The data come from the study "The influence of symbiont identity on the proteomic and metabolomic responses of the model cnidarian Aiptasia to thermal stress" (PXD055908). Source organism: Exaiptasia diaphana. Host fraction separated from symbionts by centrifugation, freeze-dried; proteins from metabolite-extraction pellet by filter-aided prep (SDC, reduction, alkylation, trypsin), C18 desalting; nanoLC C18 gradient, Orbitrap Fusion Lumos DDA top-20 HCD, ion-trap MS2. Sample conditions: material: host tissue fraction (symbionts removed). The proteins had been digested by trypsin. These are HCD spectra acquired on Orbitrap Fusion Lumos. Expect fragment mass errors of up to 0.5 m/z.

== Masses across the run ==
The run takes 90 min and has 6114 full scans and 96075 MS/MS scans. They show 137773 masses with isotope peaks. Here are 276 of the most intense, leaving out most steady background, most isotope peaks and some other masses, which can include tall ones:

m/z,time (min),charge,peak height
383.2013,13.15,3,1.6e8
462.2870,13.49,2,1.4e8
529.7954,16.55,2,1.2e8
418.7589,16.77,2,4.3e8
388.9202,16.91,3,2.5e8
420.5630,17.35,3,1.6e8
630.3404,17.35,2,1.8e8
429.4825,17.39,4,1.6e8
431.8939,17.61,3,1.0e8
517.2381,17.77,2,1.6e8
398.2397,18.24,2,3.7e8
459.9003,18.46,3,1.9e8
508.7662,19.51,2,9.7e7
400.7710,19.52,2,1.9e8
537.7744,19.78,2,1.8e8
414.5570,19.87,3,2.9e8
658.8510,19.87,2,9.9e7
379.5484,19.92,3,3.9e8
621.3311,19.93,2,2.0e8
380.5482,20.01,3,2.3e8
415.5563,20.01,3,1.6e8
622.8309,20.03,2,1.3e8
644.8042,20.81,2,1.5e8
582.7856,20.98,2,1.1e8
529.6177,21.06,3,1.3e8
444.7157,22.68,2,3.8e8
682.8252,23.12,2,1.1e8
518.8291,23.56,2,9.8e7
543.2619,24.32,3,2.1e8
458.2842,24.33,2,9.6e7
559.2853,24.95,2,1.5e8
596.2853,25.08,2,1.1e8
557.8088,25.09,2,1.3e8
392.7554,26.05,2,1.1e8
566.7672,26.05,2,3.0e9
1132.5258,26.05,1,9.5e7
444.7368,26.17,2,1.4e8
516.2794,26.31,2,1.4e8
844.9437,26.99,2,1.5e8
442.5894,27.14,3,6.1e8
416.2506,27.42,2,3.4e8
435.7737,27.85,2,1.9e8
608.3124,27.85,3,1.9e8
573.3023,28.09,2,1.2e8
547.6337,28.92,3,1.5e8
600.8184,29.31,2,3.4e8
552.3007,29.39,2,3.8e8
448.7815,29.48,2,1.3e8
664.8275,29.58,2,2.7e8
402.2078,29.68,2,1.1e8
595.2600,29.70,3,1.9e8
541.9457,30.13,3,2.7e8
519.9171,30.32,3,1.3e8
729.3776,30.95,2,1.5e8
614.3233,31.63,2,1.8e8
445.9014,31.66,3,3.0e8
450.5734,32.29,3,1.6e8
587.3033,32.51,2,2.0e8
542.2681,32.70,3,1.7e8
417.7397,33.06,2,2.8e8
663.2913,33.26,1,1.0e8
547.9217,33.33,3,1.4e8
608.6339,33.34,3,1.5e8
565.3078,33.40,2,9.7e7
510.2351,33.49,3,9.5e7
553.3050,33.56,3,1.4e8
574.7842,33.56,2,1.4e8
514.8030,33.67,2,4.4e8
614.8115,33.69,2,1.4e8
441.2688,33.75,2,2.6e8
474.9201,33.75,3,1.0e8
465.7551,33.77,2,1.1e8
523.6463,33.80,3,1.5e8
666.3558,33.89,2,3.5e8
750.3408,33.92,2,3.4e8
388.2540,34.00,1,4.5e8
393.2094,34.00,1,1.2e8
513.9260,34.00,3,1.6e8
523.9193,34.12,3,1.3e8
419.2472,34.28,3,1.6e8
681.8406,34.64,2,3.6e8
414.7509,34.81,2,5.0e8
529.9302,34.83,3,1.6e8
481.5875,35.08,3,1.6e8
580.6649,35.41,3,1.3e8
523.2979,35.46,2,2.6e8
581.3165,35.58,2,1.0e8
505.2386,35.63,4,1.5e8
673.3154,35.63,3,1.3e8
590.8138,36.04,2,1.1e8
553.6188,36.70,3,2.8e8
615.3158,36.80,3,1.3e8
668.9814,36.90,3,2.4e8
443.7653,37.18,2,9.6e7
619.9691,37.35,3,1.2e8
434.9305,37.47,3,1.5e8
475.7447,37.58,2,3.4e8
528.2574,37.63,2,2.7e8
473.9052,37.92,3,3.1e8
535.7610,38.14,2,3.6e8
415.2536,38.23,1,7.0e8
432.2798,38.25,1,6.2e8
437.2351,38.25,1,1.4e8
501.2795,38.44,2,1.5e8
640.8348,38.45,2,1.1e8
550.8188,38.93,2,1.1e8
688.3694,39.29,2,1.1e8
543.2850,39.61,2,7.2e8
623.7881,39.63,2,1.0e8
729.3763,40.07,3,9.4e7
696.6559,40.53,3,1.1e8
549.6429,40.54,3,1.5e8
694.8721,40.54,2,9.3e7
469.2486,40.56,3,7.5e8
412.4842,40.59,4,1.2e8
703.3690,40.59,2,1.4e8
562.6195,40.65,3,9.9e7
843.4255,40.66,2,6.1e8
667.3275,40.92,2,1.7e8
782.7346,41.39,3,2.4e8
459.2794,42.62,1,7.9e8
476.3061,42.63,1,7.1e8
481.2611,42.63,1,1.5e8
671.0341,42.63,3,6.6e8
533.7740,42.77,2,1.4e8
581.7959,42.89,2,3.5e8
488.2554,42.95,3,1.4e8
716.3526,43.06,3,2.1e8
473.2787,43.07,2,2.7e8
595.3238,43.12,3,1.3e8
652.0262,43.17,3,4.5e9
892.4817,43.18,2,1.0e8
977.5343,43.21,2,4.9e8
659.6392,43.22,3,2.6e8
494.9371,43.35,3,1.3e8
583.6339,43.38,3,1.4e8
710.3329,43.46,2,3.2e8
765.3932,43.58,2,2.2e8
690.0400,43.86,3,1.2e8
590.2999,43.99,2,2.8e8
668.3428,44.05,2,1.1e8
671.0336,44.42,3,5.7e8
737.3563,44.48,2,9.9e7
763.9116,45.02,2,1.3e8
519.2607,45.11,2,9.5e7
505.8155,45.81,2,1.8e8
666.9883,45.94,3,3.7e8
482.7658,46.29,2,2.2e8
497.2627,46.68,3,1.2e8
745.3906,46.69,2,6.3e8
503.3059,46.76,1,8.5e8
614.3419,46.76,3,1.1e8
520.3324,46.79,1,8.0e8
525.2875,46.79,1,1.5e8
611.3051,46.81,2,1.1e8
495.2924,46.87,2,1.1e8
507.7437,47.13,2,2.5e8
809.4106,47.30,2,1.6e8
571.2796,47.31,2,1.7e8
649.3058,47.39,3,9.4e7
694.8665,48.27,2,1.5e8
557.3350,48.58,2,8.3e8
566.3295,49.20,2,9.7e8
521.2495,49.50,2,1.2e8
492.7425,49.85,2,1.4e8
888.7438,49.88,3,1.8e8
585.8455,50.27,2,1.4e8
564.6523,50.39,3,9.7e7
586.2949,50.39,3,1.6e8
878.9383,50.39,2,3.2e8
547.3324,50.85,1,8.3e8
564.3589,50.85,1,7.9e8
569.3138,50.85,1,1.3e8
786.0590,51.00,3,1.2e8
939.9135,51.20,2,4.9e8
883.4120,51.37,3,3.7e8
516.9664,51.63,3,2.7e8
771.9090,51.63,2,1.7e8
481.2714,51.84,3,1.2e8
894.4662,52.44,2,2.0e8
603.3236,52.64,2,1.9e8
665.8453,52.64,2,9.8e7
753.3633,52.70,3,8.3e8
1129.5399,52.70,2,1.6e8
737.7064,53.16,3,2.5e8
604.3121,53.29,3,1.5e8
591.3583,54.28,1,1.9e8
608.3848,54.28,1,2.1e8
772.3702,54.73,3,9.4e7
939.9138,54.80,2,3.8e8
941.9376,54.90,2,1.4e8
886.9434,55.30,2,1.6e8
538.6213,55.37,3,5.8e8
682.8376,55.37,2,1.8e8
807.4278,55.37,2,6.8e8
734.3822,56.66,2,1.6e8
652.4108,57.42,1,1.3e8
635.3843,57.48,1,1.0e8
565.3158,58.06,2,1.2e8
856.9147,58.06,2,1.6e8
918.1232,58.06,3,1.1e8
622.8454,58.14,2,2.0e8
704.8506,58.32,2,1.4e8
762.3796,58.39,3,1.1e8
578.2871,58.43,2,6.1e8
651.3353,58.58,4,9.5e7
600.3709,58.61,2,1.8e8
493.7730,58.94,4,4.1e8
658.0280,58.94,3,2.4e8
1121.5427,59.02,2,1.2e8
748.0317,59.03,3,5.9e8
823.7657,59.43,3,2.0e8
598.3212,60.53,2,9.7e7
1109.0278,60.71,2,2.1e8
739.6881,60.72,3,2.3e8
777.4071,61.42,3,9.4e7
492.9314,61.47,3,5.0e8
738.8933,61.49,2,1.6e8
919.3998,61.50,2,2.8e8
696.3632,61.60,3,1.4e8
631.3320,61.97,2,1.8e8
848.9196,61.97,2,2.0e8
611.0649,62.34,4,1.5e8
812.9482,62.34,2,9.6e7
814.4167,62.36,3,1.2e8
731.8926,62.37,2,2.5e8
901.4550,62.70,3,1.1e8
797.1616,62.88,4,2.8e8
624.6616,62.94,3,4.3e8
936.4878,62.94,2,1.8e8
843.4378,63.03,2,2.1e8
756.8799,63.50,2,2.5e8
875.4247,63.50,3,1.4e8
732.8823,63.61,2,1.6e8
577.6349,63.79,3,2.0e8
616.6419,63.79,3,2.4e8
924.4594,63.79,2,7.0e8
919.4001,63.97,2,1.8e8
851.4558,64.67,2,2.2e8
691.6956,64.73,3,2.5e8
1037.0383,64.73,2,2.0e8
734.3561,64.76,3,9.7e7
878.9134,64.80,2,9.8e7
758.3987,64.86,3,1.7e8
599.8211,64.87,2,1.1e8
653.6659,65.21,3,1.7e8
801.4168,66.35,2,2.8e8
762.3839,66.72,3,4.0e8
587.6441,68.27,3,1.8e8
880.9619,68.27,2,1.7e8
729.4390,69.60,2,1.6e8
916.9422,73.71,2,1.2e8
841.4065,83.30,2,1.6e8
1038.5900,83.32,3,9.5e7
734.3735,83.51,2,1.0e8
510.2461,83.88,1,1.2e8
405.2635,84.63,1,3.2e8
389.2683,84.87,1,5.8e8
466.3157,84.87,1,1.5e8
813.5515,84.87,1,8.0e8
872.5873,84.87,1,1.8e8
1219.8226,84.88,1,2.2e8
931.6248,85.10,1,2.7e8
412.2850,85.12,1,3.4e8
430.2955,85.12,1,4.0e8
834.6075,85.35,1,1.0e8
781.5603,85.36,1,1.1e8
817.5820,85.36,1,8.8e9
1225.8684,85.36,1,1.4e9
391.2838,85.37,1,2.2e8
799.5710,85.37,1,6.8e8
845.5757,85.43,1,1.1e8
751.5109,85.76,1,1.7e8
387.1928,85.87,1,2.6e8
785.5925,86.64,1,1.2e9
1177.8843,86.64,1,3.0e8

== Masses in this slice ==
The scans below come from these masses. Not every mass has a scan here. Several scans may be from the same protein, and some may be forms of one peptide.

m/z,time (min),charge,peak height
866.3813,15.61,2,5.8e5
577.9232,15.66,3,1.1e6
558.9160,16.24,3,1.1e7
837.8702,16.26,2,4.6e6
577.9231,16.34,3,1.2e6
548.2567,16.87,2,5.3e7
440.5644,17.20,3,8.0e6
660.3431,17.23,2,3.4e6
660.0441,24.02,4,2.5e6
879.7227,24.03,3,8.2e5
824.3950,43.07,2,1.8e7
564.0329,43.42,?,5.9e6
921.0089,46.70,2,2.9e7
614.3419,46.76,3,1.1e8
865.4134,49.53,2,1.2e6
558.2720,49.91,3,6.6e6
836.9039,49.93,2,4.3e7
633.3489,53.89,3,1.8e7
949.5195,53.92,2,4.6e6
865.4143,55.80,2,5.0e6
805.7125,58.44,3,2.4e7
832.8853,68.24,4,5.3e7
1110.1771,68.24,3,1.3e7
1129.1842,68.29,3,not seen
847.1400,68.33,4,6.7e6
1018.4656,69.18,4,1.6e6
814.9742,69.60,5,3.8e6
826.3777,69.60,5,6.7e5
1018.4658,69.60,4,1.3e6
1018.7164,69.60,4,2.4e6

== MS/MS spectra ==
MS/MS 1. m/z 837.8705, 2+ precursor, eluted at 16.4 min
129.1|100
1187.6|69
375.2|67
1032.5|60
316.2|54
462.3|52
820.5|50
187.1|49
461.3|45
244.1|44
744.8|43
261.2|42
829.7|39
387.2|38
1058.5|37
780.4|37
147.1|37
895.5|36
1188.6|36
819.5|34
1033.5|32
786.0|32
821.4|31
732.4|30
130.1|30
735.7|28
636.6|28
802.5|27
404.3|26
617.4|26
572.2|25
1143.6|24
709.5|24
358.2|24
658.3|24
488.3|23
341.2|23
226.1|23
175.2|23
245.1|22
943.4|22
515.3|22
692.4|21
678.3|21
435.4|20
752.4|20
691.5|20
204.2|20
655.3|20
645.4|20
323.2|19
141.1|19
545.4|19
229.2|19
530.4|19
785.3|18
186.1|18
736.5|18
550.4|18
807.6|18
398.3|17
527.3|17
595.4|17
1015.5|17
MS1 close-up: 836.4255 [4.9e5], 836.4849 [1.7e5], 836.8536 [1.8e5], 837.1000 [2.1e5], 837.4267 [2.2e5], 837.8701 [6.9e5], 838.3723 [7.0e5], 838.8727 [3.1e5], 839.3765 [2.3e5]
Fragment ions: 147.1 [y1 +K], 261.2 [y2 +N], 375.2 [y3 +N], 488.3 [y4 +I], 617.4 [y5 +E], 732.4 [y6 +D], 895.5 [y7 +Y], 1032.5 [y8 +H], 744.8 [y12²⁺], 802.5 [y13²⁺ +D], 187.1 [b2 +AD], 316.2 [b3 +E], 387.2 [b4 +A], 515.3 [b5 +Q], 780.4 [b7 +QH], 943.4 [b8 +Y], 1058.5 [b9 +D], 1187.6 [b10 +E], 129.1 [y1-H2O], 358.2 [y3-NH3], 1015.5 [y8-NH3], 1143.6 [y9-NH3], 752.4 [a7], 1033.5 [y8 isotope], 1188.6 [b10 isotope]
Ranked matches:
  ADEAQQHYDEINNK [high, 99%]
Protein: Tropomyosin (A0A913Y901)

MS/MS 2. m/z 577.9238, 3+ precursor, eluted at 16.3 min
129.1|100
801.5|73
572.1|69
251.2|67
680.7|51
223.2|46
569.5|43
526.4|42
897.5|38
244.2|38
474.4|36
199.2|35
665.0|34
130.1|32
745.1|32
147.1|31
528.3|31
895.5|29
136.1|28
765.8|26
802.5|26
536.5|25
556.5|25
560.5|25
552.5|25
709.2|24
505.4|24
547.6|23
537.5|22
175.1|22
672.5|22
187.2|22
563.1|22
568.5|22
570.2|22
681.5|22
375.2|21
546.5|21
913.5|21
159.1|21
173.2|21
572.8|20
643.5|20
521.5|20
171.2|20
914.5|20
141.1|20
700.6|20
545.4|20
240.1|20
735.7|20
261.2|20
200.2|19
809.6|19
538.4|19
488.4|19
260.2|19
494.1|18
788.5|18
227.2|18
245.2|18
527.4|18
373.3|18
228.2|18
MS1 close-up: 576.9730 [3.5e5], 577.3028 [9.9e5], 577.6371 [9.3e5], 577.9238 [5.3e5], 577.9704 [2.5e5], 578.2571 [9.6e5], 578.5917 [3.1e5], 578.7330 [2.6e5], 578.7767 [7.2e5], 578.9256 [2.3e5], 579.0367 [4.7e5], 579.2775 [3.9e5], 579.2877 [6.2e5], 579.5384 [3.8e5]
Relative to scan 1, this peptide measures about 57.02 Da heavier. Recurring here: that scan's y1, y2, y3, y4, y7 and y12²⁺. Moved by the same mass: that scan's b2 to 244.2, b3 to 373.3.
Fragment ions: 147.1 [y1 +K], 261.2 [y2 +N], 375.2 [y3 +N], 488.4 [y4 +I], 895.5 [y7 +YDE], 680.7 [y11²⁺], 745.1 [y12²⁺ +E], 129.1 [b1 +(cam)-A], 244.2 [b2 +D], 373.3 [b3 +E], 572.1 [precursor-H2O³⁺], 136.1 [imm. Y]
Ranked matches:
  (cam)-ADEAQQHYDEINNK [low, 55%]
  AD(cam)EAQQHYDEINNK [very low, 25%]
  ADEAQQH(cam)YDEINNK [very low, 5%]
  anything else [very low, 15%]
Positional isomers that this scan does not fully resolve.
Protein: Tropomyosin (A0A913Y901)

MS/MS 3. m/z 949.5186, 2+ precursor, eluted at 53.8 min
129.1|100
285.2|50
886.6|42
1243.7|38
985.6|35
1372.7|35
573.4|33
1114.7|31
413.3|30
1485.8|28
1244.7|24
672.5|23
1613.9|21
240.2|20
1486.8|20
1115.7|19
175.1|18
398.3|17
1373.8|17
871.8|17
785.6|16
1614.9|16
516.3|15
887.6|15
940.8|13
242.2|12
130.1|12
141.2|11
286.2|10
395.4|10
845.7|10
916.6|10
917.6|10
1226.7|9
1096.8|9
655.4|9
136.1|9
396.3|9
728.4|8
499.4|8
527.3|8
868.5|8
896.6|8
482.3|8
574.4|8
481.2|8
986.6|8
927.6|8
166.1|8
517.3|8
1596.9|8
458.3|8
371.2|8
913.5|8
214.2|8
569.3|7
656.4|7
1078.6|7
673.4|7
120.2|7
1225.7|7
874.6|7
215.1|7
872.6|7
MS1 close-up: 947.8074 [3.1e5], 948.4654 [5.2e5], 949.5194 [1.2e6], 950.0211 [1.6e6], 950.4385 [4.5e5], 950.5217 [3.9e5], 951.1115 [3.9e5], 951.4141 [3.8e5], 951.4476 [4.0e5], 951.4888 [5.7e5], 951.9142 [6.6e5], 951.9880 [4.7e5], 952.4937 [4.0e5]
Fragment ions: 175.1 [y1 +R], 516.3 [y4 +NNL], 573.4 [y5 +G], 672.5 [y6 +V], 785.6 [y7 +L], 886.6 [y8 +T], 985.6 [y9 +V], 1114.7 [y10 +E], 1243.7 [y11 +E], 1372.7 [y12 +E], 1485.8 [y13 +L], 1613.9 [y14 +Q], 871.8 [y15²⁺ +K], 285.2 [b2 +(cam)-VK], 413.3 [b3 +Q], 655.4 [b5 +LE], 913.5 [b7 +EE], 1226.7 [b10 +VTL], 499.4 [y4-NH3], 868.5 [y8-H2O], 1225.7 [y11-H2O], 1596.9 [y14-NH3], 395.4 [b3-H2O], 896.6 [b7-NH3], 129.1 [a1], 940.8 [precursor-H2O²⁺], 574.4 [y5 isotope], 673.4 [y6 isotope], 887.6 [y8 isotope], 986.6 [y9 isotope], 1115.7 [y10 isotope], 1244.7 [y11 isotope], 1373.8 [y12 isotope], 1486.8 [y13 isotope], 1614.9 [y14 isotope]
Ranked matches:
  (cam)-VKQLEEEVTLVGNNLR [fairly high, 85%]
  anything else [very low, 15%]
Protein: Tropomyosin (A0A913Y901)

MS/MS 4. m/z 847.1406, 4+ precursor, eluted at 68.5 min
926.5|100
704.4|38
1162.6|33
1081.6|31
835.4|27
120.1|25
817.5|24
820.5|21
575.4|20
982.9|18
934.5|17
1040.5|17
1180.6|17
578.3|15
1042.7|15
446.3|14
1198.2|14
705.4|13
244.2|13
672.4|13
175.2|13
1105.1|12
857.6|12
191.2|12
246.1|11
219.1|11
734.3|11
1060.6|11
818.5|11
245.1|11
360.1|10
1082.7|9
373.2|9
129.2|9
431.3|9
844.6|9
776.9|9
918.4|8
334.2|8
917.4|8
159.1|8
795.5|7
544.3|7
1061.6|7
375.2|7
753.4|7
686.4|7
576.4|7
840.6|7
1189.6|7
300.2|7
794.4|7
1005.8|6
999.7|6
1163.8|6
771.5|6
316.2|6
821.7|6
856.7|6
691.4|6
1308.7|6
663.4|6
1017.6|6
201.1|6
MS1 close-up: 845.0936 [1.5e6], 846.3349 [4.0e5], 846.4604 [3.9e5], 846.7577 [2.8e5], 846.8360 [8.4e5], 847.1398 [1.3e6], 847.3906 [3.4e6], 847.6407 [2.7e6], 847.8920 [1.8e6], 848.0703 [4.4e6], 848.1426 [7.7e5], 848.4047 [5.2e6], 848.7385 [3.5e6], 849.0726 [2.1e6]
Fragment ions: 175.2 [y1 +R], 246.1 [y2 +A], 375.2 [y3 +E], 446.3 [y4 +A], 575.4 [y5 +E], 704.4 [y6 +E], 817.5 [y7 +L], 1060.6 [y9 +NE], 1189.6 [y10 +E], 129.2 [b1 +(cam)-A], 244.2 [b2 +D], 373.2 [b3 +E], 857.6 [b14²⁺], 1042.7 [b17²⁺ +LQE], 686.4 [y6-H2O], 820.5 [b7-NH3], 544.3 [a5], 672.4 [a6], 576.4 [y5 isotope], 705.4 [y6 isotope], 818.5 [y7 isotope], 1061.6 [y9 isotope]
Ranked matches:
  (cam)-ADEAQQHYDEINNKLQELENELEEAEAR [medium, 70%]
  anything else [very low, 30%]
Protein: Tropomyosin (A0A913Y901), if the peptide is right

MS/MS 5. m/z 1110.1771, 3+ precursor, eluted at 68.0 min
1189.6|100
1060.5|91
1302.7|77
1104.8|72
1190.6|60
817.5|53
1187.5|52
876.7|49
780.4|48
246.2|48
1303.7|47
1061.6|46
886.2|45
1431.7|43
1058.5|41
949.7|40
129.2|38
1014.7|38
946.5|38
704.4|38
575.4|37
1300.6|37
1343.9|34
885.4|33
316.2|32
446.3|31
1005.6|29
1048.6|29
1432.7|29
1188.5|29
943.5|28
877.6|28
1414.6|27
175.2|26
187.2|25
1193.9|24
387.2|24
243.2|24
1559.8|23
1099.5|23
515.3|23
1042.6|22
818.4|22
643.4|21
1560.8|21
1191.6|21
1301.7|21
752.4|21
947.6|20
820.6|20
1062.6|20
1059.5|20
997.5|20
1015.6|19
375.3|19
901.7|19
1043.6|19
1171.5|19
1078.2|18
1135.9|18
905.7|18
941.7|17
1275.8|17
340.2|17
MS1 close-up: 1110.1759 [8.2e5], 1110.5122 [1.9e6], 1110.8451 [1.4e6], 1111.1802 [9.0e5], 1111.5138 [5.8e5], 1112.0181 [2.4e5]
Relative to scan 1, the neutral mass is about 1653.78 Da heavier. Shared peaks include scan 1's b2, b3, b4, b5, b7, b8, b9 and b10.
Fragment ions: 175.2 [y1 +R], 246.2 [y2 +A], 375.3 [y3 +E], 446.3 [y4 +A], 575.4 [y5 +E], 704.4 [y6 +E], 817.5 [y7 +L], 946.5 [y8 +E], 1060.5 [y9 +N], 1189.6 [y10 +E], 1302.7 [y11 +L], 1431.7 [y12 +E], 1559.8 [y13 +Q], 1193.9 [y20²⁺], 1343.9 [y22²⁺ +HY], 1048.6 [y26³⁺], 187.2 [b2 +AD], 316.2 [b3 +E], 387.2 [b4 +A], 515.3 [b5 +Q], 643.4 [b6 +Q], 780.4 [b7 +H], 943.5 [b8 +Y], 1058.5 [b9 +D], 1187.5 [b10 +E], 1300.6 [b11 +I], 1414.6 [b12 +N], 885.4 [b15²⁺ +NKL], 949.7 [b16²⁺ +Q], 1171.5 [y10-H2O], 752.4 [a7], 818.4 [y7 isotope], 947.6 [y8 isotope], 1059.5 [b9 isotope], 1061.6 [y9 isotope], 1188.5 [b10 isotope], 1190.6 [y10 isotope], 1301.7 [b11 isotope], 1303.7 [y11 isotope], 1432.7 [y12 isotope], 1560.8 [y13 isotope]
Ranked matches:
  ADEAQQHYDEINNKLQELENELEEAEAR [high, 99%]
Protein: Tropomyosin (A0A913Y901)

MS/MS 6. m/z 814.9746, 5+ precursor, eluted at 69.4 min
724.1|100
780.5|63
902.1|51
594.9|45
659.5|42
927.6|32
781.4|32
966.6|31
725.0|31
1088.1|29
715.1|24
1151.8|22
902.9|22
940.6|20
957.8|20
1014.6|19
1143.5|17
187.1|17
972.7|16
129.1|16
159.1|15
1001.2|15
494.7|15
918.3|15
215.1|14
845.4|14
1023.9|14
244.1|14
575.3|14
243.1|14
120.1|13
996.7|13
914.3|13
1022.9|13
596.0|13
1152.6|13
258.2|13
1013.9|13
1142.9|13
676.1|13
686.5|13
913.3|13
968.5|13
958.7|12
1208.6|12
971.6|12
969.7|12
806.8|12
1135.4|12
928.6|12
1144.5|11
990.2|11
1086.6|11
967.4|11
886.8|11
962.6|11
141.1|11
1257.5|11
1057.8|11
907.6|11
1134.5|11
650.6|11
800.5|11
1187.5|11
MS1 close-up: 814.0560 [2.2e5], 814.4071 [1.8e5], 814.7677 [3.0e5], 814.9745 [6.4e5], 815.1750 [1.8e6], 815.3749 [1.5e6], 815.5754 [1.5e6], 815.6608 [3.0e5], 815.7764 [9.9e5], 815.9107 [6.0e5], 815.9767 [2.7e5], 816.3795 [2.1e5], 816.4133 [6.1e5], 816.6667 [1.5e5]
Fragment ions: 575.3 [y5], 494.7 [y9²⁺], 659.5 [y12²⁺ +EAE], 724.1 [y13²⁺ +E], 902.1 [y16²⁺ +NEL], 966.6 [y17²⁺ +E], 1151.8 [y20²⁺ +QEL], 187.1 [b2 +AD], 1187.5 [b10], 1135.4 [b19²⁺], 159.1 [a2], 780.5 [y14²⁺ or b7]
Ranked matches:
  ADEAQQHYDEINNKLQELENELEEAEARADAAEER [fairly high, 90%]
Protein: Tropomyosin (A0A913Y901)

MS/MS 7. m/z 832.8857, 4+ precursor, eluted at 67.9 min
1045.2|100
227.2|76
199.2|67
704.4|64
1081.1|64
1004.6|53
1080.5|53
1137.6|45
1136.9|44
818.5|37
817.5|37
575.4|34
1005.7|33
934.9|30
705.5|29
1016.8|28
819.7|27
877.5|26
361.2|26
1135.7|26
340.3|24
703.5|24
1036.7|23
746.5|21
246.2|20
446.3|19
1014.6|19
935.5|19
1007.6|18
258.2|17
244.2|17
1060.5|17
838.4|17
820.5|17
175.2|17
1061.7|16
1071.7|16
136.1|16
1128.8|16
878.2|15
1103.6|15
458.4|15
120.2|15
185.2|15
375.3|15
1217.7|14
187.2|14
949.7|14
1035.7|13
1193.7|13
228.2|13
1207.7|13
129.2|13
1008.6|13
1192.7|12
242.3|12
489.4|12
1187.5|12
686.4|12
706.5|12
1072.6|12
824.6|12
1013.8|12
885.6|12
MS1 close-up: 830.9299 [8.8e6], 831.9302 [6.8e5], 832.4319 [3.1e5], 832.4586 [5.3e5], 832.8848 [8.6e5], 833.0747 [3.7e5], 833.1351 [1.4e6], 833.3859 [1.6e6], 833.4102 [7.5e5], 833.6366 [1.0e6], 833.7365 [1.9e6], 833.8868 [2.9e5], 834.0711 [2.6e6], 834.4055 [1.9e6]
Same neutral mass as scan 5, at another charge and at about the same time. Shared peaks include that scan's y2, y3, y4, y5, y6, y7, y9 and y20²⁺.
Fragment ions: 175.2 [y1 +R], 246.2 [y2 +A], 375.3 [y3 +E], 446.3 [y4 +A], 575.4 [y5 +E], 704.4 [y6 +E], 817.5 [y7 +L], 1060.5 [y9 +NE], 1071.7 [y18²⁺], 1193.7 [y20²⁺ +DE], 187.2 [b2 +AD], 1187.5 [b10], 885.6 [b15²⁺], 838.4 [b21³⁺], 686.4 [y6-H2O], 136.1 [imm. Y], 705.5 [y6 isotope]
Ranked matches:
  ADEAQQHYDEINNKLQELENELEEAEAR [high, 99%]
Protein: Tropomyosin (A0A913Y901)

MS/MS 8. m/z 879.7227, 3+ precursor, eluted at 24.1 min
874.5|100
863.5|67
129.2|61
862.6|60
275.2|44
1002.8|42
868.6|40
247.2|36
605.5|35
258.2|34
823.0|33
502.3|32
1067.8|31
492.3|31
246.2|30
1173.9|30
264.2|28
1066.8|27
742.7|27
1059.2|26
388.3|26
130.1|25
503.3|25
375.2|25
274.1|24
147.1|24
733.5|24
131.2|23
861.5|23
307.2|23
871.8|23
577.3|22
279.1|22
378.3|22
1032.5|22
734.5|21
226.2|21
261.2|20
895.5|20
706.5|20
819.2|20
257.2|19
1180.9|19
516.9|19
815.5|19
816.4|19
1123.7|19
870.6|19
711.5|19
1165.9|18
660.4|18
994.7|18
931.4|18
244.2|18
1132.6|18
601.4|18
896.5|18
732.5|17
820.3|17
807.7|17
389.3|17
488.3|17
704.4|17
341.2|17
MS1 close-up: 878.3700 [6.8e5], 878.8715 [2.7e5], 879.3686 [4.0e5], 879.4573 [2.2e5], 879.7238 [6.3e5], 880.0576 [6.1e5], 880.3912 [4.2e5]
Relative to scan 1, this peptide measures about 962.42 Da heavier. Shared peaks include that scan's y1, y2, y3, y4, y6, y7 and y8.
Fragment ions: 147.1 [y1 +K], 261.2 [y2 +N], 375.2 [y3 +N], 488.3 [y4 +I], 732.5 [y6 +DE], 895.5 [y7 +Y], 1032.5 [y8 +H], 516.9 [y8²⁺], 1059.2 [y18²⁺], 1173.9 [y20²⁺ +ND], 871.8 [b15²⁺], 129.2 [y1-H2O], 244.2 [y2-NH3], 274.1 [b2-H2O], 275.2 [b2-NH3], 378.3 [a3], 706.5 [y18³⁺ or b6]
Ranked matches:
  QYNDANTRADEAQQHYDEINNK [high, 99%]
Protein: Tropomyosin (A0A913Y901)

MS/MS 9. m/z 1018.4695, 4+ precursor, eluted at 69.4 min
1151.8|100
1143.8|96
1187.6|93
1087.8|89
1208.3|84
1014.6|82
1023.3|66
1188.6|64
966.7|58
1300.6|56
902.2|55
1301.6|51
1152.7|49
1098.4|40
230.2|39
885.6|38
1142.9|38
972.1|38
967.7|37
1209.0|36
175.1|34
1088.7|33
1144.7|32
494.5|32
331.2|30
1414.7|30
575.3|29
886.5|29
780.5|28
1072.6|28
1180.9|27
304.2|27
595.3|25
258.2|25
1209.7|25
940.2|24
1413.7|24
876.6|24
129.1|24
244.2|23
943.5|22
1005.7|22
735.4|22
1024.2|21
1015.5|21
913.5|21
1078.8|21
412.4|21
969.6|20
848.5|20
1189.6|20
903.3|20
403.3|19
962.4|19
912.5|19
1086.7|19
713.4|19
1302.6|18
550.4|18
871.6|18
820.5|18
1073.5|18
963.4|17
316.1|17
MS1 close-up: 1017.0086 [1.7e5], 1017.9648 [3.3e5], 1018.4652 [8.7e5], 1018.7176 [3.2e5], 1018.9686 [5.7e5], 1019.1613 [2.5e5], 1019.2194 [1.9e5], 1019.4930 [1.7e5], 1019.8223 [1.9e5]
The same neutral mass as scan 6, at another charge and at about the same time. Recurring here: that scan's b10, y5, y16²⁺, y17²⁺ and y20²⁺.
Fragment ions: 175.1 [y1 +R], 304.2 [y2 +E], 575.3 [y5 +AAE], 902.2 [y16²⁺], 966.7 [y17²⁺ +E], 1023.3 [y18²⁺ +L], 1087.8 [y19²⁺ +E], 1151.8 [y20²⁺ +Q], 1208.3 [y21²⁺ +L], 848.5 [y22³⁺ +K], 962.4 [y25³⁺ +INN], 1143.8 [y29³⁺], 316.1 [b3 +ADE], 258.2 [b5²⁺ +AQ], 943.5 [b8 +QHY], 1187.6 [b10 +DE], 1300.6 [b11 +I], 1414.7 [b12 +N], 885.6 [b15²⁺ +NKL], 780.5 [y14²⁺ or b7], 1301.6 [b11 isotope]
Ranked matches:
  ADEAQQHYDEINNKLQELENELEEAEARADAAEER [high, 99%]
Protein: Tropomyosin (A0A913Y901)

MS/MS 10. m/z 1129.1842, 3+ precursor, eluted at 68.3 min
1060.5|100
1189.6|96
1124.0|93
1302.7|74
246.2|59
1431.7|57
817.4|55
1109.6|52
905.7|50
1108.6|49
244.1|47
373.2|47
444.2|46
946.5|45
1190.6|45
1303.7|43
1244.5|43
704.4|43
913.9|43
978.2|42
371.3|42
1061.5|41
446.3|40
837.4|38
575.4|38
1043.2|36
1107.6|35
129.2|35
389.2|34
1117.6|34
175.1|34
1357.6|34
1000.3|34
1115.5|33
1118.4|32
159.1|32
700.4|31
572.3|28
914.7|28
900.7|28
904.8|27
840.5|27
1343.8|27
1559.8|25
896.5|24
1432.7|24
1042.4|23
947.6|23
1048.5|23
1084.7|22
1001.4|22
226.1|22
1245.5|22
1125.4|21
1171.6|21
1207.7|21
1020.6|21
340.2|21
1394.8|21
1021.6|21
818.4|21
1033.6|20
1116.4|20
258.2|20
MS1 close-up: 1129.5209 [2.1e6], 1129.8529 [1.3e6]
Against scan 7, the neutral mass is about 57.02 Da heavier. Recurring here: scan 7's y1, y2, y4, y5, y6, y7 and y9. Moved by the same mass, divided by the ion's charge: that scan's b2 to 244.1, b10 to 1244.5, b15²⁺ to 913.9.
Fragment ions: 175.1 [y1 +R], 246.2 [y2 +A], 446.3 [y4 +AE], 575.4 [y5 +E], 704.4 [y6 +E], 817.4 [y7 +L], 946.5 [y8 +E], 1060.5 [y9 +N], 1189.6 [y10 +E], 1302.7 [y11 +L], 1431.7 [y12 +E], 1559.8 [y13 +Q], 1343.8 [y22²⁺], 896.5 [y22³⁺], 1048.5 [y26³⁺], 129.2 [b1 +(cam)-A], 244.1 [b2 +D], 373.2 [b3 +E], 444.2 [b4 +A], 572.3 [b5 +Q], 700.4 [b6 +Q], 837.4 [b7 +H], 1000.3 [b8 +Y], 1115.5 [b9 +D], 1244.5 [b10 +E], 1357.6 [b11 +I], 913.9 [b15²⁺], 978.2 [b16²⁺ +Q], 1171.6 [y10-H2O], 226.1 [b2-H2O], 1033.6 [b17-H2O²⁺], 818.4 [y7 isotope], 947.6 [y8 isotope], 1001.4 [b8 isotope], 1061.5 [y9 isotope], 1116.4 [b9 isotope], 1190.6 [y10 isotope], 1245.5 [b10 isotope], 1303.7 [y11 isotope], 1432.7 [y12 isotope]
Ranked matches:
  (cam)-ADEAQQHYDEINNKLQELENELEEAEAR [fairly high, 85%]
  anything else [very low, 15%]
Protein: Tropomyosin (A0A913Y901)

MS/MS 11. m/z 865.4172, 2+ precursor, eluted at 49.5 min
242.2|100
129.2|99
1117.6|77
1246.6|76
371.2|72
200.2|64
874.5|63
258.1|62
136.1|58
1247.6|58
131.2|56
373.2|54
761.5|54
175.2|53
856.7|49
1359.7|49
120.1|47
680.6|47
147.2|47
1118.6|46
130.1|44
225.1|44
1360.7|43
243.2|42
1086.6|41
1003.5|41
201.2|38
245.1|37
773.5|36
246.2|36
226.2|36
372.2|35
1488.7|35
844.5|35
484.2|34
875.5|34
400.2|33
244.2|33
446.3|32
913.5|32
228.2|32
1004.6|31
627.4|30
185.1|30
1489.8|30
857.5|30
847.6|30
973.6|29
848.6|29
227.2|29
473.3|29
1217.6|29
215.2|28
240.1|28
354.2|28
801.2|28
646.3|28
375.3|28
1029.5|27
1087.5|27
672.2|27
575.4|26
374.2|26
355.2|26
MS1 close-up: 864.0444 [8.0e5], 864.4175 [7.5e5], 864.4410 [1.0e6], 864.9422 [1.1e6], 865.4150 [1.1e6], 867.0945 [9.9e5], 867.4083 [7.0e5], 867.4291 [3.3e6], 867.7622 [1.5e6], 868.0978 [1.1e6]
Compared with scan 5, this peptide measures about 1598.69 Da lighter. Recurring here: scan 5's y1, y3, y4 and y5.
Fragment ions: 175.2 [y1 +R], 375.3 [y3 +EA], 446.3 [y4 +A], 575.4 [y5 +E], 761.5 [y6 +E(cam)], 874.5 [y7 +L], 1003.5 [y8 +E], 1117.6 [y9 +N], 1246.6 [y10 +E], 1359.7 [y11 +L], 680.6 [y11²⁺], 1488.7 [y12 +E], 242.2 [b2 +LQ], 371.2 [b3 +E], 484.2 [b4 +L], 228.2 [y2-H2O], 354.2 [b3-NH3], 856.7 [precursor-H2O²⁺], 875.5 [y7 isotope], 1004.6 [y8 isotope], 1118.6 [y9 isotope], 1247.6 [y10 isotope], 1360.7 [y11 isotope], 1489.8 [y12 isotope]
Ranked matches:
  LQELENELE(cam)EAEAR [medium, 70%]
  LQELENELEE(cam)AEAR [very low, 5%]
  anything else [very low, 25%]
Positional isomers that this scan does not fully resolve.
Protein: Tropomyosin (A0A913Y901), if the peptide is right

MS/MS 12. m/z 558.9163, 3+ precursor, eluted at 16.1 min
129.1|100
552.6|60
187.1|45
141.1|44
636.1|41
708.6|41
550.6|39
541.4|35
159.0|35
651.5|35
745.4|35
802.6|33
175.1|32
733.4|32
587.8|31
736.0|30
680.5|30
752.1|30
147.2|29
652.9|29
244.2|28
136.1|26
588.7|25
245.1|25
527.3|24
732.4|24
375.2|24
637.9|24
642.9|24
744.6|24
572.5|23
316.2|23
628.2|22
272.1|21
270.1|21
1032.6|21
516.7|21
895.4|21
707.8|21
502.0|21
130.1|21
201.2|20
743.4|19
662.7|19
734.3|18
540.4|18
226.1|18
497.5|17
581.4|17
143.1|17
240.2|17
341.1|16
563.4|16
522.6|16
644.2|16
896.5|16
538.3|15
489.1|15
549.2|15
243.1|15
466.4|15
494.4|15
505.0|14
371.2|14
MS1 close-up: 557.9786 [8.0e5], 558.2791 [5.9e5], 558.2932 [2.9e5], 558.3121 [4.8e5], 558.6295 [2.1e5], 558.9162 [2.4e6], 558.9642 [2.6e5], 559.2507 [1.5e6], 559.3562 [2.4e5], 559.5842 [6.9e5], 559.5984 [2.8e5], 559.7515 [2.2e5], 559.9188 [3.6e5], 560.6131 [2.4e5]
The same neutral mass as scan 1, at another charge and at about the same time. The peaks in common include that scan's b2, b3, y1, y3, y6, y7, y8 and y13²⁺.
Fragment ions: 147.2 [y1 +K], 375.2 [y3 +NN], 732.4 [y6 +DEI], 895.4 [y7 +Y], 1032.6 [y8 +H], 516.7 [y8²⁺], 680.5 [y11²⁺ +AQQ], 802.6 [y13²⁺ +DE], 187.1 [b2 +AD], 316.2 [b3 +E], 707.8 [b12²⁺], 129.1 [y1-H2O], 243.1 [y2-H2O], 244.2 [y2-NH3], 159.0 [a2], 136.1 [imm. Y]
Ranked matches:
  ADEAQQHYDEINNK [high, 99%]
Protein: Tropomyosin (A0A913Y901)

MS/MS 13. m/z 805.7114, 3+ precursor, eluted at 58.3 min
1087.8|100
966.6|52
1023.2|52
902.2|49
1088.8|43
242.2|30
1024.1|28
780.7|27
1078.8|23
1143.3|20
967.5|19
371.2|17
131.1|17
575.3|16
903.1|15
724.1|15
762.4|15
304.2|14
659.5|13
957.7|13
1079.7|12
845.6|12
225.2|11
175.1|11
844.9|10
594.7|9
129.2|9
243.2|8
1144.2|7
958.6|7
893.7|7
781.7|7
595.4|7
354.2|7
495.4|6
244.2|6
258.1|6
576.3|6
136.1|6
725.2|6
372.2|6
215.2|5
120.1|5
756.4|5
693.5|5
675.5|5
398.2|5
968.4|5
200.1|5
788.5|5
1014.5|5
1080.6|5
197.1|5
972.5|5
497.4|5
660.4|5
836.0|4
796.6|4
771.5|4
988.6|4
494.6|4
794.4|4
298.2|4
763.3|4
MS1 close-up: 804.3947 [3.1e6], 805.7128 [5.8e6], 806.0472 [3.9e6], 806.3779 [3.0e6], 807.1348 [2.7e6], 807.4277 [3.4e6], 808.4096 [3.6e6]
Against scan 6, this peptide measures about 1655.72 Da lighter. Shared peaks include that scan's y5, y12²⁺, y13²⁺, y16²⁺ and y17²⁺.
Fragment ions: 175.1 [y1 +R], 304.2 [y2 +E], 575.3 [y5 +AAE], 988.6 [y9], 594.7 [y11²⁺ +AE], 659.5 [y12²⁺ +E], 724.1 [y13²⁺ +E], 780.7 [y14²⁺ +L], 844.9 [y15²⁺ +E], 902.2 [y16²⁺ +N], 966.6 [y17²⁺ +E], 1023.2 [y18²⁺ +L], 1087.8 [y19²⁺ +E], 242.2 [b2 +LQ], 371.2 [b3 +E], 771.5 [y14-H2O²⁺], 225.2 [b2-NH3], 354.2 [b3-NH3], 762.4 [y20-H2O³⁺ or y20-NH3³⁺], 372.2 [b3 isotope], 576.3 [y5 isotope]
Ranked matches:
  LQELENELEEAEARADAAEER [high, 99%]
Protein: Tropomyosin (A0A913Y901)

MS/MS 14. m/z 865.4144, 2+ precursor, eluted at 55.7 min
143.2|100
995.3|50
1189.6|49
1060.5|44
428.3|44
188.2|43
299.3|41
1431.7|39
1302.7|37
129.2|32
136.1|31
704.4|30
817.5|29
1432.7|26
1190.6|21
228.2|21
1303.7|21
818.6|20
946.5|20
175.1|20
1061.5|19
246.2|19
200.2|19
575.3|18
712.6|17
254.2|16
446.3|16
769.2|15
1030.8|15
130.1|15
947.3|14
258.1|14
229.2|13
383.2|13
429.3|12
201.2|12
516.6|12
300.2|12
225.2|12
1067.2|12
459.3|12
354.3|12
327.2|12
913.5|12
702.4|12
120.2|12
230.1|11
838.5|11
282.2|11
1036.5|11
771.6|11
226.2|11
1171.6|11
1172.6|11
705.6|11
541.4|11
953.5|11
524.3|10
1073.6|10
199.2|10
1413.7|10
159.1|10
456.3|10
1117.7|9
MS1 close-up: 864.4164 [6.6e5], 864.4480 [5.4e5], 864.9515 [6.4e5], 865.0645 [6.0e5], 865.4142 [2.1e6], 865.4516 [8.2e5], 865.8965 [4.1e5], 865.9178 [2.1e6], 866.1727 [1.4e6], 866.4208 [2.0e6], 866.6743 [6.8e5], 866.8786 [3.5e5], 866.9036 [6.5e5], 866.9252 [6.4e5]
Compared with scan 5, the neutral mass is about 1598.70 Da lighter. The peaks in common include scan 5's y5, y6, y7, y8, y9, y10, y11 and y12.
Fragment ions: 175.1 [y1 +R], 246.2 [y2 +A], 446.3 [y4 +AE], 575.3 [y5 +E], 704.4 [y6 +E], 817.5 [y7 +L], 946.5 [y8 +E], 1060.5 [y9 +N], 1189.6 [y10 +E], 1302.7 [y11 +L], 1431.7 [y12 +E], 299.3 [b2 +(cam)-LQ], 428.3 [b3 +E], 541.4 [b4 +L], 913.5 [b7 +ENE], 228.2 [y2-H2O], 1171.6 [y10-H2O], 1413.7 [y12-H2O], 771.6 [y13-H2O²⁺], 282.2 [b2-NH3], 524.3 [b4-NH3], 143.2 [a1], 705.6 [y6 isotope], 818.6 [y7 isotope], 1061.5 [y9 isotope], 1190.6 [y10 isotope], 1303.7 [y11 isotope], 1432.7 [y12 isotope]
Ranked matches:
  (cam)-LQELENELEEAEAR [low, 55%]
  anything else [low, 45%]
Protein: Tropomyosin (A0A913Y901), if the peptide is right

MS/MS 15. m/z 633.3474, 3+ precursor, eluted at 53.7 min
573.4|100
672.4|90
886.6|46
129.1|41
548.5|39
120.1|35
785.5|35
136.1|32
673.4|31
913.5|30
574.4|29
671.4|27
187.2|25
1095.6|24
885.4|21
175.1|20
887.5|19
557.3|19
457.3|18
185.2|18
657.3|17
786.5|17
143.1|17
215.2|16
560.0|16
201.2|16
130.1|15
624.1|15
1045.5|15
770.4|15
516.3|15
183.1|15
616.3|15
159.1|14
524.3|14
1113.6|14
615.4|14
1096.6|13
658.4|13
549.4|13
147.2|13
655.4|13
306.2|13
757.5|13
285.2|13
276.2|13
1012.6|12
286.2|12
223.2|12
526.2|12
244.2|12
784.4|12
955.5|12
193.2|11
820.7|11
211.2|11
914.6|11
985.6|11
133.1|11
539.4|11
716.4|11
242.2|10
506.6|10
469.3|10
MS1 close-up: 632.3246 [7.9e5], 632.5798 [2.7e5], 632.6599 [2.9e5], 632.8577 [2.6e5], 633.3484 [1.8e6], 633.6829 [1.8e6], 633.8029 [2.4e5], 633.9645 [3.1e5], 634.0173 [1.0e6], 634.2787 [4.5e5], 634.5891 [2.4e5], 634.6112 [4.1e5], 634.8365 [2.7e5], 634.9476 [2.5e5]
Fragment ions: 175.1 [y1 +R], 516.3 [y4 +NNL], 573.4 [y5 +G], 672.4 [y6 +V], 785.5 [y7 +L], 886.6 [y8 +T], 985.6 [y9 +V], 285.2 [b2 +(cam)-VK], 655.4 [b5 +QLE], 784.4 [b6 +E], 913.5 [b7 +E], 457.3 [b7²⁺], 1012.6 [b8 +V], 1113.6 [b9 +T], 557.3 [b9²⁺], 1095.6 [b9-H2O], 548.5 [b9-H2O²⁺], 129.1 [a1], 574.4 [y5 isotope], 673.4 [y6 isotope], 786.5 [y7 isotope], 887.5 [y8 isotope], 914.6 [b7 isotope], 1096.6 [b9-H2O isotope]
Ranked matches:
  (cam)-VKQLEEEVTLVGNNLR [low, 40%]
  VKQLE(cam)EEVTLVGNNLR [very low, 15%]
  anything else [low, 45%]
Positional isomers that this scan does not fully resolve.
Protein: Tropomyosin (A0A913Y901), if the peptide is right

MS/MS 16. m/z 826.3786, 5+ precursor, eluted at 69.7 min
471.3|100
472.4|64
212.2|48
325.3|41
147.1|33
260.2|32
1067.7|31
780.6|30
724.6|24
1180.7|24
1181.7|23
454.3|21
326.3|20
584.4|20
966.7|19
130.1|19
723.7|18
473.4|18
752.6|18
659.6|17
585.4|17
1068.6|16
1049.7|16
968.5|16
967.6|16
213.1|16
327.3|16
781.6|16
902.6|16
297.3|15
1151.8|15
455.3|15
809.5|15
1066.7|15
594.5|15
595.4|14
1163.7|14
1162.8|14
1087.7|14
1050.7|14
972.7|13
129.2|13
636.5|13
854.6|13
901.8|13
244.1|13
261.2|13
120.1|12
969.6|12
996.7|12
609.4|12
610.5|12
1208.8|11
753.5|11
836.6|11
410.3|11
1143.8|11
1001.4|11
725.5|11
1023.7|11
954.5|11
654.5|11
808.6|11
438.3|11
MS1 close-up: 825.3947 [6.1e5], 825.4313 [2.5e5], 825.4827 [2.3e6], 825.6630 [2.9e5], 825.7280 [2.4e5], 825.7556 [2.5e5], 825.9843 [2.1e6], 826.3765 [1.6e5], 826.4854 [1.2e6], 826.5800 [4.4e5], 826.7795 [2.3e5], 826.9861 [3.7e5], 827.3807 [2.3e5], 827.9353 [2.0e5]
Fragment ions: -
Ranked matches: no reliable match

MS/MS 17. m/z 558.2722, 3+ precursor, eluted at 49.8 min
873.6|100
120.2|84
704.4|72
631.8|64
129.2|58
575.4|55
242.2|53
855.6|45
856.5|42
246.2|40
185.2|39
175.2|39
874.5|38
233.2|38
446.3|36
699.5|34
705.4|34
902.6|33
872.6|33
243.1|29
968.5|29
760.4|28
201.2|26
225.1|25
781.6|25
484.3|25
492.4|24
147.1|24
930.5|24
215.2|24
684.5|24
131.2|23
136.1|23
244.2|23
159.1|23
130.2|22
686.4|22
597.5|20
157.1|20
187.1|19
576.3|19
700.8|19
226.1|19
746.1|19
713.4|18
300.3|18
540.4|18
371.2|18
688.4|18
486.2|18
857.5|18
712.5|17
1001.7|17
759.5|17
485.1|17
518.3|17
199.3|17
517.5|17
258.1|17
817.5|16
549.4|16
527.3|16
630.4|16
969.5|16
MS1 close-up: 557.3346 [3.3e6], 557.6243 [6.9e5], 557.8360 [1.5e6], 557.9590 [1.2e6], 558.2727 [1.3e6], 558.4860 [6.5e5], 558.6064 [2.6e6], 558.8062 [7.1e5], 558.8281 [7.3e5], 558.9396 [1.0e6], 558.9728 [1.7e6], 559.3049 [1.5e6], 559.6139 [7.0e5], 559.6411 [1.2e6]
Against scan 13, this peptide measures about 742.32 Da lighter. The peaks in common include that scan's b2, b3 and y1. Moved by the same mass: scan 13's y9 to 246.2 (y2 here).
Fragment ions: 175.2 [y1 +R], 246.2 [y2 +A], 446.3 [y4 +AE], 575.4 [y5 +E], 704.4 [y6 +E], 817.5 [y7 +L], 242.2 [b2 +LQ], 371.2 [b3 +E], 484.3 [b4 +L], 157.1 [y1-H2O], 686.4 [y6-H2O], 576.3 [y5 isotope], 705.4 [y6 isotope]
Ranked matches:
  LQELENELEEAEAR [high, 99%]
Protein: Tropomyosin (A0A913Y901)

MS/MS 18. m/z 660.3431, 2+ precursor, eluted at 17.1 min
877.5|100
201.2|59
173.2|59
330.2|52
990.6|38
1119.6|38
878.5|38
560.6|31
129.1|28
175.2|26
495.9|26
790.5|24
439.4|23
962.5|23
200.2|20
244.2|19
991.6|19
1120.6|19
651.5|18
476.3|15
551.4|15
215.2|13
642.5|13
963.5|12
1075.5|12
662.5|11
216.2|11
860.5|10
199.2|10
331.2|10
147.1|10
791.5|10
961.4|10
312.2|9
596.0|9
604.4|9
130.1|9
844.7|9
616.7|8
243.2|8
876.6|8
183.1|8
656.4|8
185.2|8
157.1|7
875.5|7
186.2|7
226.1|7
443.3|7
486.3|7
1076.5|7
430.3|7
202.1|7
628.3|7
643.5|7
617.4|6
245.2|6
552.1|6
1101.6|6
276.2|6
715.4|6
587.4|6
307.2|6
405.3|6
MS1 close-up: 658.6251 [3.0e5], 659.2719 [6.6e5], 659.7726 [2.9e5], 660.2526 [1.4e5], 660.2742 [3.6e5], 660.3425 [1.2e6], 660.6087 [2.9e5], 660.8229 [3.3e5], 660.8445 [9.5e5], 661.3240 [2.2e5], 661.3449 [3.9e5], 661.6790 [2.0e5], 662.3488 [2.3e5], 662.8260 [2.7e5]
Fragment ions: 175.2 [y1 +R], 405.3 [y3 +TE], 476.3 [y4 +A], 604.4 [y5 +K], 790.5 [y7 +EG], 877.5 [y8 +S], 439.4 [y8²⁺], 990.6 [y9 +I], 495.9 [y9²⁺], 1119.6 [y10 +E], 560.6 [y10²⁺], 201.2 [b2 +SL], 330.2 [b3 +E], 443.3 [b4 +I], 157.1 [y1-H2O], 587.4 [y5-NH3], 860.5 [y8-NH3], 430.3 [y8-H2O²⁺], 1101.6 [y10-H2O], 183.1 [b2-H2O], 312.2 [b3-H2O], 173.2 [a2], 651.5 [precursor-H2O²⁺], 791.5 [y7 isotope], 878.5 [y8 isotope], 991.6 [y9 isotope], 1120.6 [y10 isotope]
Ranked matches:
  SLEISEGKATER [high, 99%]
Protein: Tropomyosin (A0A913Y901)

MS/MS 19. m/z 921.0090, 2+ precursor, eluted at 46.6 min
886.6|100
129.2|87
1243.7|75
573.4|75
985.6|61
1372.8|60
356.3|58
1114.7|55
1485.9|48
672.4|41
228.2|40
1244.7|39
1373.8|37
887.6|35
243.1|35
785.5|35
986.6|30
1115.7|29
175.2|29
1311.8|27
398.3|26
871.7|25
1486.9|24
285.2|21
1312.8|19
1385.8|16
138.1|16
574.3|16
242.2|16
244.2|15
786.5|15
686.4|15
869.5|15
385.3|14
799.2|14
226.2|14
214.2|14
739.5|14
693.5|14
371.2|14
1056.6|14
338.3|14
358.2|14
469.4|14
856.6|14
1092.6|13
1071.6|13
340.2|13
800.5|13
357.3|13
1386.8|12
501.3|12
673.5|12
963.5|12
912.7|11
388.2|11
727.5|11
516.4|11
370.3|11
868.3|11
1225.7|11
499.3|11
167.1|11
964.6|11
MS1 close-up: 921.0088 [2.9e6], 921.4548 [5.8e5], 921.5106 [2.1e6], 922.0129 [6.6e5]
Against scan 3, this peptide measures about 57.02 Da lighter. Shared peaks include that scan's y7, y8, y9, y10, y11, y12, y13 and y15²⁺. Shifted by that mass: that scan's b2 to 228.2, b3 to 356.3, b7 to 856.6.
Fragment ions: 175.2 [y1 +R], 516.4 [y4 +NNL], 573.4 [y5 +G], 672.4 [y6 +V], 785.5 [y7 +L], 886.6 [y8 +T], 985.6 [y9 +V], 1114.7 [y10 +E], 1243.7 [y11 +E], 1372.8 [y12 +E], 1485.9 [y13 +L], 871.7 [y15²⁺ +KQ], 228.2 [b2 +VK], 356.3 [b3 +Q], 469.4 [b4 +L], 727.5 [b6 +EE], 856.6 [b7 +E], 1056.6 [b9 +VT], 385.3 [y3-NH3], 499.3 [y4-NH3], 1225.7 [y11-H2O], 338.3 [b3-H2O], 357.3 [b3 isotope], 574.3 [y5 isotope], 673.5 [y6 isotope], 786.5 [y7 isotope], 887.6 [y8 isotope], 986.6 [y9 isotope], 1115.7 [y10 isotope], 1244.7 [y11 isotope], 1373.8 [y12 isotope], 1486.9 [y13 isotope]
Ranked matches:
  VKQLEEEVTLVGNNLR [high, 99%]
Protein: Tropomyosin (A0A913Y901)

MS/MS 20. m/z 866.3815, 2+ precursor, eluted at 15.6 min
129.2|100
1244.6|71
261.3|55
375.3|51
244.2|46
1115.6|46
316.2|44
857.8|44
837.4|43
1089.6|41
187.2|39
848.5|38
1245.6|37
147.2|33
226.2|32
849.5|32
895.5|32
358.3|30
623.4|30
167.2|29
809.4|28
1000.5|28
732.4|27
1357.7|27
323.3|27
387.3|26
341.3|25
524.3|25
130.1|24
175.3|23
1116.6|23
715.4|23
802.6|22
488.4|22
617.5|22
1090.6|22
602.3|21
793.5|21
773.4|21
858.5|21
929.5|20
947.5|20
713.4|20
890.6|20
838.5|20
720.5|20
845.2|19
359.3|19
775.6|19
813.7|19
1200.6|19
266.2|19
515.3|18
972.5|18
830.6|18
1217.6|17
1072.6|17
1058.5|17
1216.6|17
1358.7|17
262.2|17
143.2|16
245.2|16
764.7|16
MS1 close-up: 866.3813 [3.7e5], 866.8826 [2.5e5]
Against scan 12, this peptide measures about 57.02 Da heavier. Shared peaks include that scan's b2, b3, y1, y3, y6 and y7. Shifted by that mass: scan 12's y8 to 1089.6.
Fragment ions: 147.2 [y1 +K], 261.3 [y2 +N], 375.3 [y3 +N], 488.4 [y4 +I], 617.5 [y5 +E], 732.4 [y6 +D], 895.5 [y7 +Y], 1089.6 [y8 +H(cam)], 1217.6 [y9 +Q], 773.4 [y12²⁺ +EAQ], 187.2 [b2 +AD], 316.2 [b3 +E], 387.3 [b4 +A], 515.3 [b5 +Q], 837.4 [b7 +QH(cam)], 1000.5 [b8 +Y], 1115.6 [b9 +D], 1244.6 [b10 +E], 1357.7 [b11 +I], 793.5 [b13²⁺ +NN], 129.2 [y1-H2O], 244.2 [y2-NH3], 358.3 [y3-NH3], 715.4 [y6-NH3], 1072.6 [y8-NH3], 1200.6 [y9-NH3], 809.4 [a7], 972.5 [a8], 1216.6 [a10], 857.8 [precursor-H2O²⁺], 838.5 [b7 isotope], 1090.6 [y8 isotope], 1116.6 [b9 isotope], 1245.6 [b10 isotope], 1358.7 [b11 isotope]
Ranked matches:
  ADEAQQH(cam)YDEINNK [fairly high, 90%]
Protein: Tropomyosin (A0A913Y901)

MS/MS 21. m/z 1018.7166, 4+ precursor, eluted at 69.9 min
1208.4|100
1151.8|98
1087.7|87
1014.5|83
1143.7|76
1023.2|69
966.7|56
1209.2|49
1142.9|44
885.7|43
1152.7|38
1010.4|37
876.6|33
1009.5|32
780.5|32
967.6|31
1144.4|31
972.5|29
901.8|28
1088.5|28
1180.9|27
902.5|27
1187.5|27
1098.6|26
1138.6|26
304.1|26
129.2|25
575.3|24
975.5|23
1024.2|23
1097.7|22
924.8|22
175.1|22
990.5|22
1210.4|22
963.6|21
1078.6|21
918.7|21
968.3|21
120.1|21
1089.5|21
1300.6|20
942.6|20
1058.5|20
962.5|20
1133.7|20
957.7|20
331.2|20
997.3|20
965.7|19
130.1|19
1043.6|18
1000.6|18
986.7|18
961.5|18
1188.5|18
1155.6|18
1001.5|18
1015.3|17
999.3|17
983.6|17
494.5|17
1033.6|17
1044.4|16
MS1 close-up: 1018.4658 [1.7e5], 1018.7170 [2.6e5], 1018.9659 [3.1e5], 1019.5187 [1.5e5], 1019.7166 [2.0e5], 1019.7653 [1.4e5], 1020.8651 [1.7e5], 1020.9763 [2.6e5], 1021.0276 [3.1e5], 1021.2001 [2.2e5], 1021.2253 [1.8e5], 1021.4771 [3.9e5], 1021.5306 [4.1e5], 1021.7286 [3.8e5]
Fragment ions: 175.1 [y1 +R], 304.1 [y2 +E], 575.3 [y5 +AAE], 966.7 [y17²⁺], 1023.2 [y18²⁺ +L], 1087.7 [y19²⁺ +E], 1151.8 [y20²⁺ +Q], 1208.4 [y21²⁺ +L], 924.8 [y24³⁺ +NNK], 1043.6 [y27³⁺ +DEI], 1143.7 [y29³⁺ +HY], 1058.5 [b9], 1187.5 [b10 +E], 885.7 [b15²⁺], 1078.6 [y19-H2O²⁺], 780.5 [b7 or y14²⁺], 1300.6 [b11 or y12-NH3]
Ranked matches:
  ADEAQQHYDEINNKLQELENELEEAEARADAAEER with an M+1 precursor [fairly high, 95%]
Protein: Tropomyosin (A0A913Y901)

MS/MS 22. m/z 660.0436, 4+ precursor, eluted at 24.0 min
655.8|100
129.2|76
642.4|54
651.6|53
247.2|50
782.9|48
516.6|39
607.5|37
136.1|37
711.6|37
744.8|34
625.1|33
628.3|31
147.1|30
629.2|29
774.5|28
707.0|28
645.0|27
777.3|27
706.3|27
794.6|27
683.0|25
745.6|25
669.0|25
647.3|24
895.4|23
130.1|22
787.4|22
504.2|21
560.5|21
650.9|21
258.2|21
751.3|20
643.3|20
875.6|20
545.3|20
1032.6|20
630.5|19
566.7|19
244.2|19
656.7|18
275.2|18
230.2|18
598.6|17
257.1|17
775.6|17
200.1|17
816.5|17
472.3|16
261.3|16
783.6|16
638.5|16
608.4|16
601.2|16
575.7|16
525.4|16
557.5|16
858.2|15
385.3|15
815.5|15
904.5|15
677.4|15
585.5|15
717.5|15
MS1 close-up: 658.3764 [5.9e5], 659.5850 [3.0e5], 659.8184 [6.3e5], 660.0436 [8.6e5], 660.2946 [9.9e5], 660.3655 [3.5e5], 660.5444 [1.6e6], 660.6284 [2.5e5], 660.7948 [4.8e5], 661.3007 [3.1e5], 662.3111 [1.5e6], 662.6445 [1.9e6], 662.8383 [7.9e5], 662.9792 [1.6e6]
Same neutral mass as scan 8, in a different charge state and at about the same time. The peaks in common include scan 8's y1, y2, y7 and y8.
Fragment ions: 147.1 [y1 +K], 261.3 [y2 +N], 895.4 [y7], 1032.6 [y8 +H], 782.9 [y20³⁺], 706.3 [b6], 129.2 [y1-H2O], 275.2 [b2-NH3], 504.2 [b4-NH3], 645.0 [y10²⁺ or y16³⁺], 744.8 [y12²⁺ or y19³⁺], 655.8 [precursor-H2O⁴⁺], 136.1 [imm. Y]
Ranked matches:
  QYNDANTRADEAQQHYDEINNK [fairly high, 90%]
Protein: Tropomyosin (A0A913Y901)

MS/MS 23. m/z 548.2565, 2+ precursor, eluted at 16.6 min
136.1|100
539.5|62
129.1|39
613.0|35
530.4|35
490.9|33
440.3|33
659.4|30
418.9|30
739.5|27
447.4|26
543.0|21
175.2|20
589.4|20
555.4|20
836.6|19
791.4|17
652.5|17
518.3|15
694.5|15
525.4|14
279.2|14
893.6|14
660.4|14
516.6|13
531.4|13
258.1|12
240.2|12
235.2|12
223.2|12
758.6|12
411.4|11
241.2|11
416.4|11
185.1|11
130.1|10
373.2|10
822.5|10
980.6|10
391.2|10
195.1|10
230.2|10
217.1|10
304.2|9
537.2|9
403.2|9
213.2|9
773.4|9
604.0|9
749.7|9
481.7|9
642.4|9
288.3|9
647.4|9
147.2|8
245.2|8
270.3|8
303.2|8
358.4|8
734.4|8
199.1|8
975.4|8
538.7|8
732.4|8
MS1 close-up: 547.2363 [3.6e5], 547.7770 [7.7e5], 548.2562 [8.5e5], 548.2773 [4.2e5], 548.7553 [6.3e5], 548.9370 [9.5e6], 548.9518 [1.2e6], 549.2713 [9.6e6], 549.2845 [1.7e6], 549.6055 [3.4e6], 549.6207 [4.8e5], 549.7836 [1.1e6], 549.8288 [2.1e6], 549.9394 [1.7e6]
Fragment ions: 175.2 [y1 +R], 288.3 [y2 +I], 416.4 [y3 +Q], 530.4 [y4 +N], 659.4 [y5 +E], 822.5 [y6 +Y], 270.3 [y2-H2O], 642.4 [y5-NH3], 791.4 [b7-NH3], 539.5 [precursor-H2O²⁺], 136.1 [imm. Y], 531.4 [y4 isotope], 660.4 [y5 isotope]
Ranked matches:
  EGSYENQIR [fairly high, 95%]
Protein: Tropomyosin (A0A913Y901)

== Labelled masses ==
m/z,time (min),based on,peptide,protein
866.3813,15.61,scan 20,ADEAQQH(cam)YDEINNK,Tropomyosin (A0A913Y901)
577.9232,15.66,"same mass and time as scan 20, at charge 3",ADEAQQH(cam)YDEINNK,Tropomyosin (A0A913Y901)
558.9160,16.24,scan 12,ADEAQQHYDEINNK,Tropomyosin (A0A913Y901)
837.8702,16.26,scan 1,ADEAQQHYDEINNK,Tropomyosin (A0A913Y901)
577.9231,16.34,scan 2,(cam)-ADEAQQHYDEINNK (site uncertain),Tropomyosin (A0A913Y901)
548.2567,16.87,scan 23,EGSYENQIR,Tropomyosin (A0A913Y901)
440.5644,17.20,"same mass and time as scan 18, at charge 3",SLEISEGKATER,Tropomyosin (A0A913Y901)
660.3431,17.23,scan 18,SLEISEGKATER,Tropomyosin (A0A913Y901)
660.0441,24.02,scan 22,QYNDANTRADEAQQHYDEINNK,Tropomyosin (A0A913Y901)
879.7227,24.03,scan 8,QYNDANTRADEAQQHYDEINNK,Tropomyosin (A0A913Y901)
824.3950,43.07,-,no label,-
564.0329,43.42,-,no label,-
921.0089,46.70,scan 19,VKQLEEEVTLVGNNLR,Tropomyosin (A0A913Y901)
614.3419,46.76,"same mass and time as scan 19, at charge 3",VKQLEEEVTLVGNNLR,Tropomyosin (A0A913Y901)
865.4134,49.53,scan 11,LQELENELE(cam)EAEAR (uncertain),"Tropomyosin (A0A913Y901), if the peptide is right"
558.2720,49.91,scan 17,LQELENELEEAEAR,Tropomyosin (A0A913Y901)
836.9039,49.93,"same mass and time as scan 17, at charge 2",LQELENELEEAEAR,Tropomyosin (A0A913Y901)
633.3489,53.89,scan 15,(cam)-VKQLEEEVTLVGNNLR (only a guess),"Tropomyosin (A0A913Y901), if the peptide is right"
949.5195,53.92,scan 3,(cam)-VKQLEEEVTLVGNNLR,Tropomyosin (A0A913Y901)
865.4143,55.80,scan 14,(cam)-LQELENELEEAEAR (uncertain),"Tropomyosin (A0A913Y901), if the peptide is right"
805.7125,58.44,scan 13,LQELENELEEAEARADAAEER,Tropomyosin (A0A913Y901)
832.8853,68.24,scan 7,ADEAQQHYDEINNKLQELENELEEAEAR,Tropomyosin (A0A913Y901)
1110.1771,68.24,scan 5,ADEAQQHYDEINNKLQELENELEEAEAR,Tropomyosin (A0A913Y901)
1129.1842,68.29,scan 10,(cam)-ADEAQQHYDEINNKLQELENELEEAEAR,Tropomyosin (A0A913Y901)
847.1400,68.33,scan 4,(cam)-ADEAQQHYDEINNKLQELENELEEAEAR (uncertain),"Tropomyosin (A0A913Y901), if the peptide is right"
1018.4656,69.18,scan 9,ADEAQQHYDEINNKLQELENELEEAEARADAAEER,Tropomyosin (A0A913Y901)
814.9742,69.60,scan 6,ADEAQQHYDEINNKLQELENELEEAEARADAAEER,Tropomyosin (A0A913Y901)
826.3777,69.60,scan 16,no label,-
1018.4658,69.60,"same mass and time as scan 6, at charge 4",ADEAQQHYDEINNKLQELENELEEAEARADAAEER,Tropomyosin (A0A913Y901)
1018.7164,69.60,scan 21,ADEAQQHYDEINNKLQELENELEEAEARADAAEER with an M+1 precursor,Tropomyosin (A0A913Y901)

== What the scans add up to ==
- Scans 1, 2, 3, 5, 6, 7, 8, 9, 10, 12, 13, 17, 18, 19, 20, 21, 22 and 23: 9 peptides of Tropomyosin (A0A913Y901). These scans cover residues 105-184 of its 242 residues. Scans 4, 11, 14 and 15 may belong here too.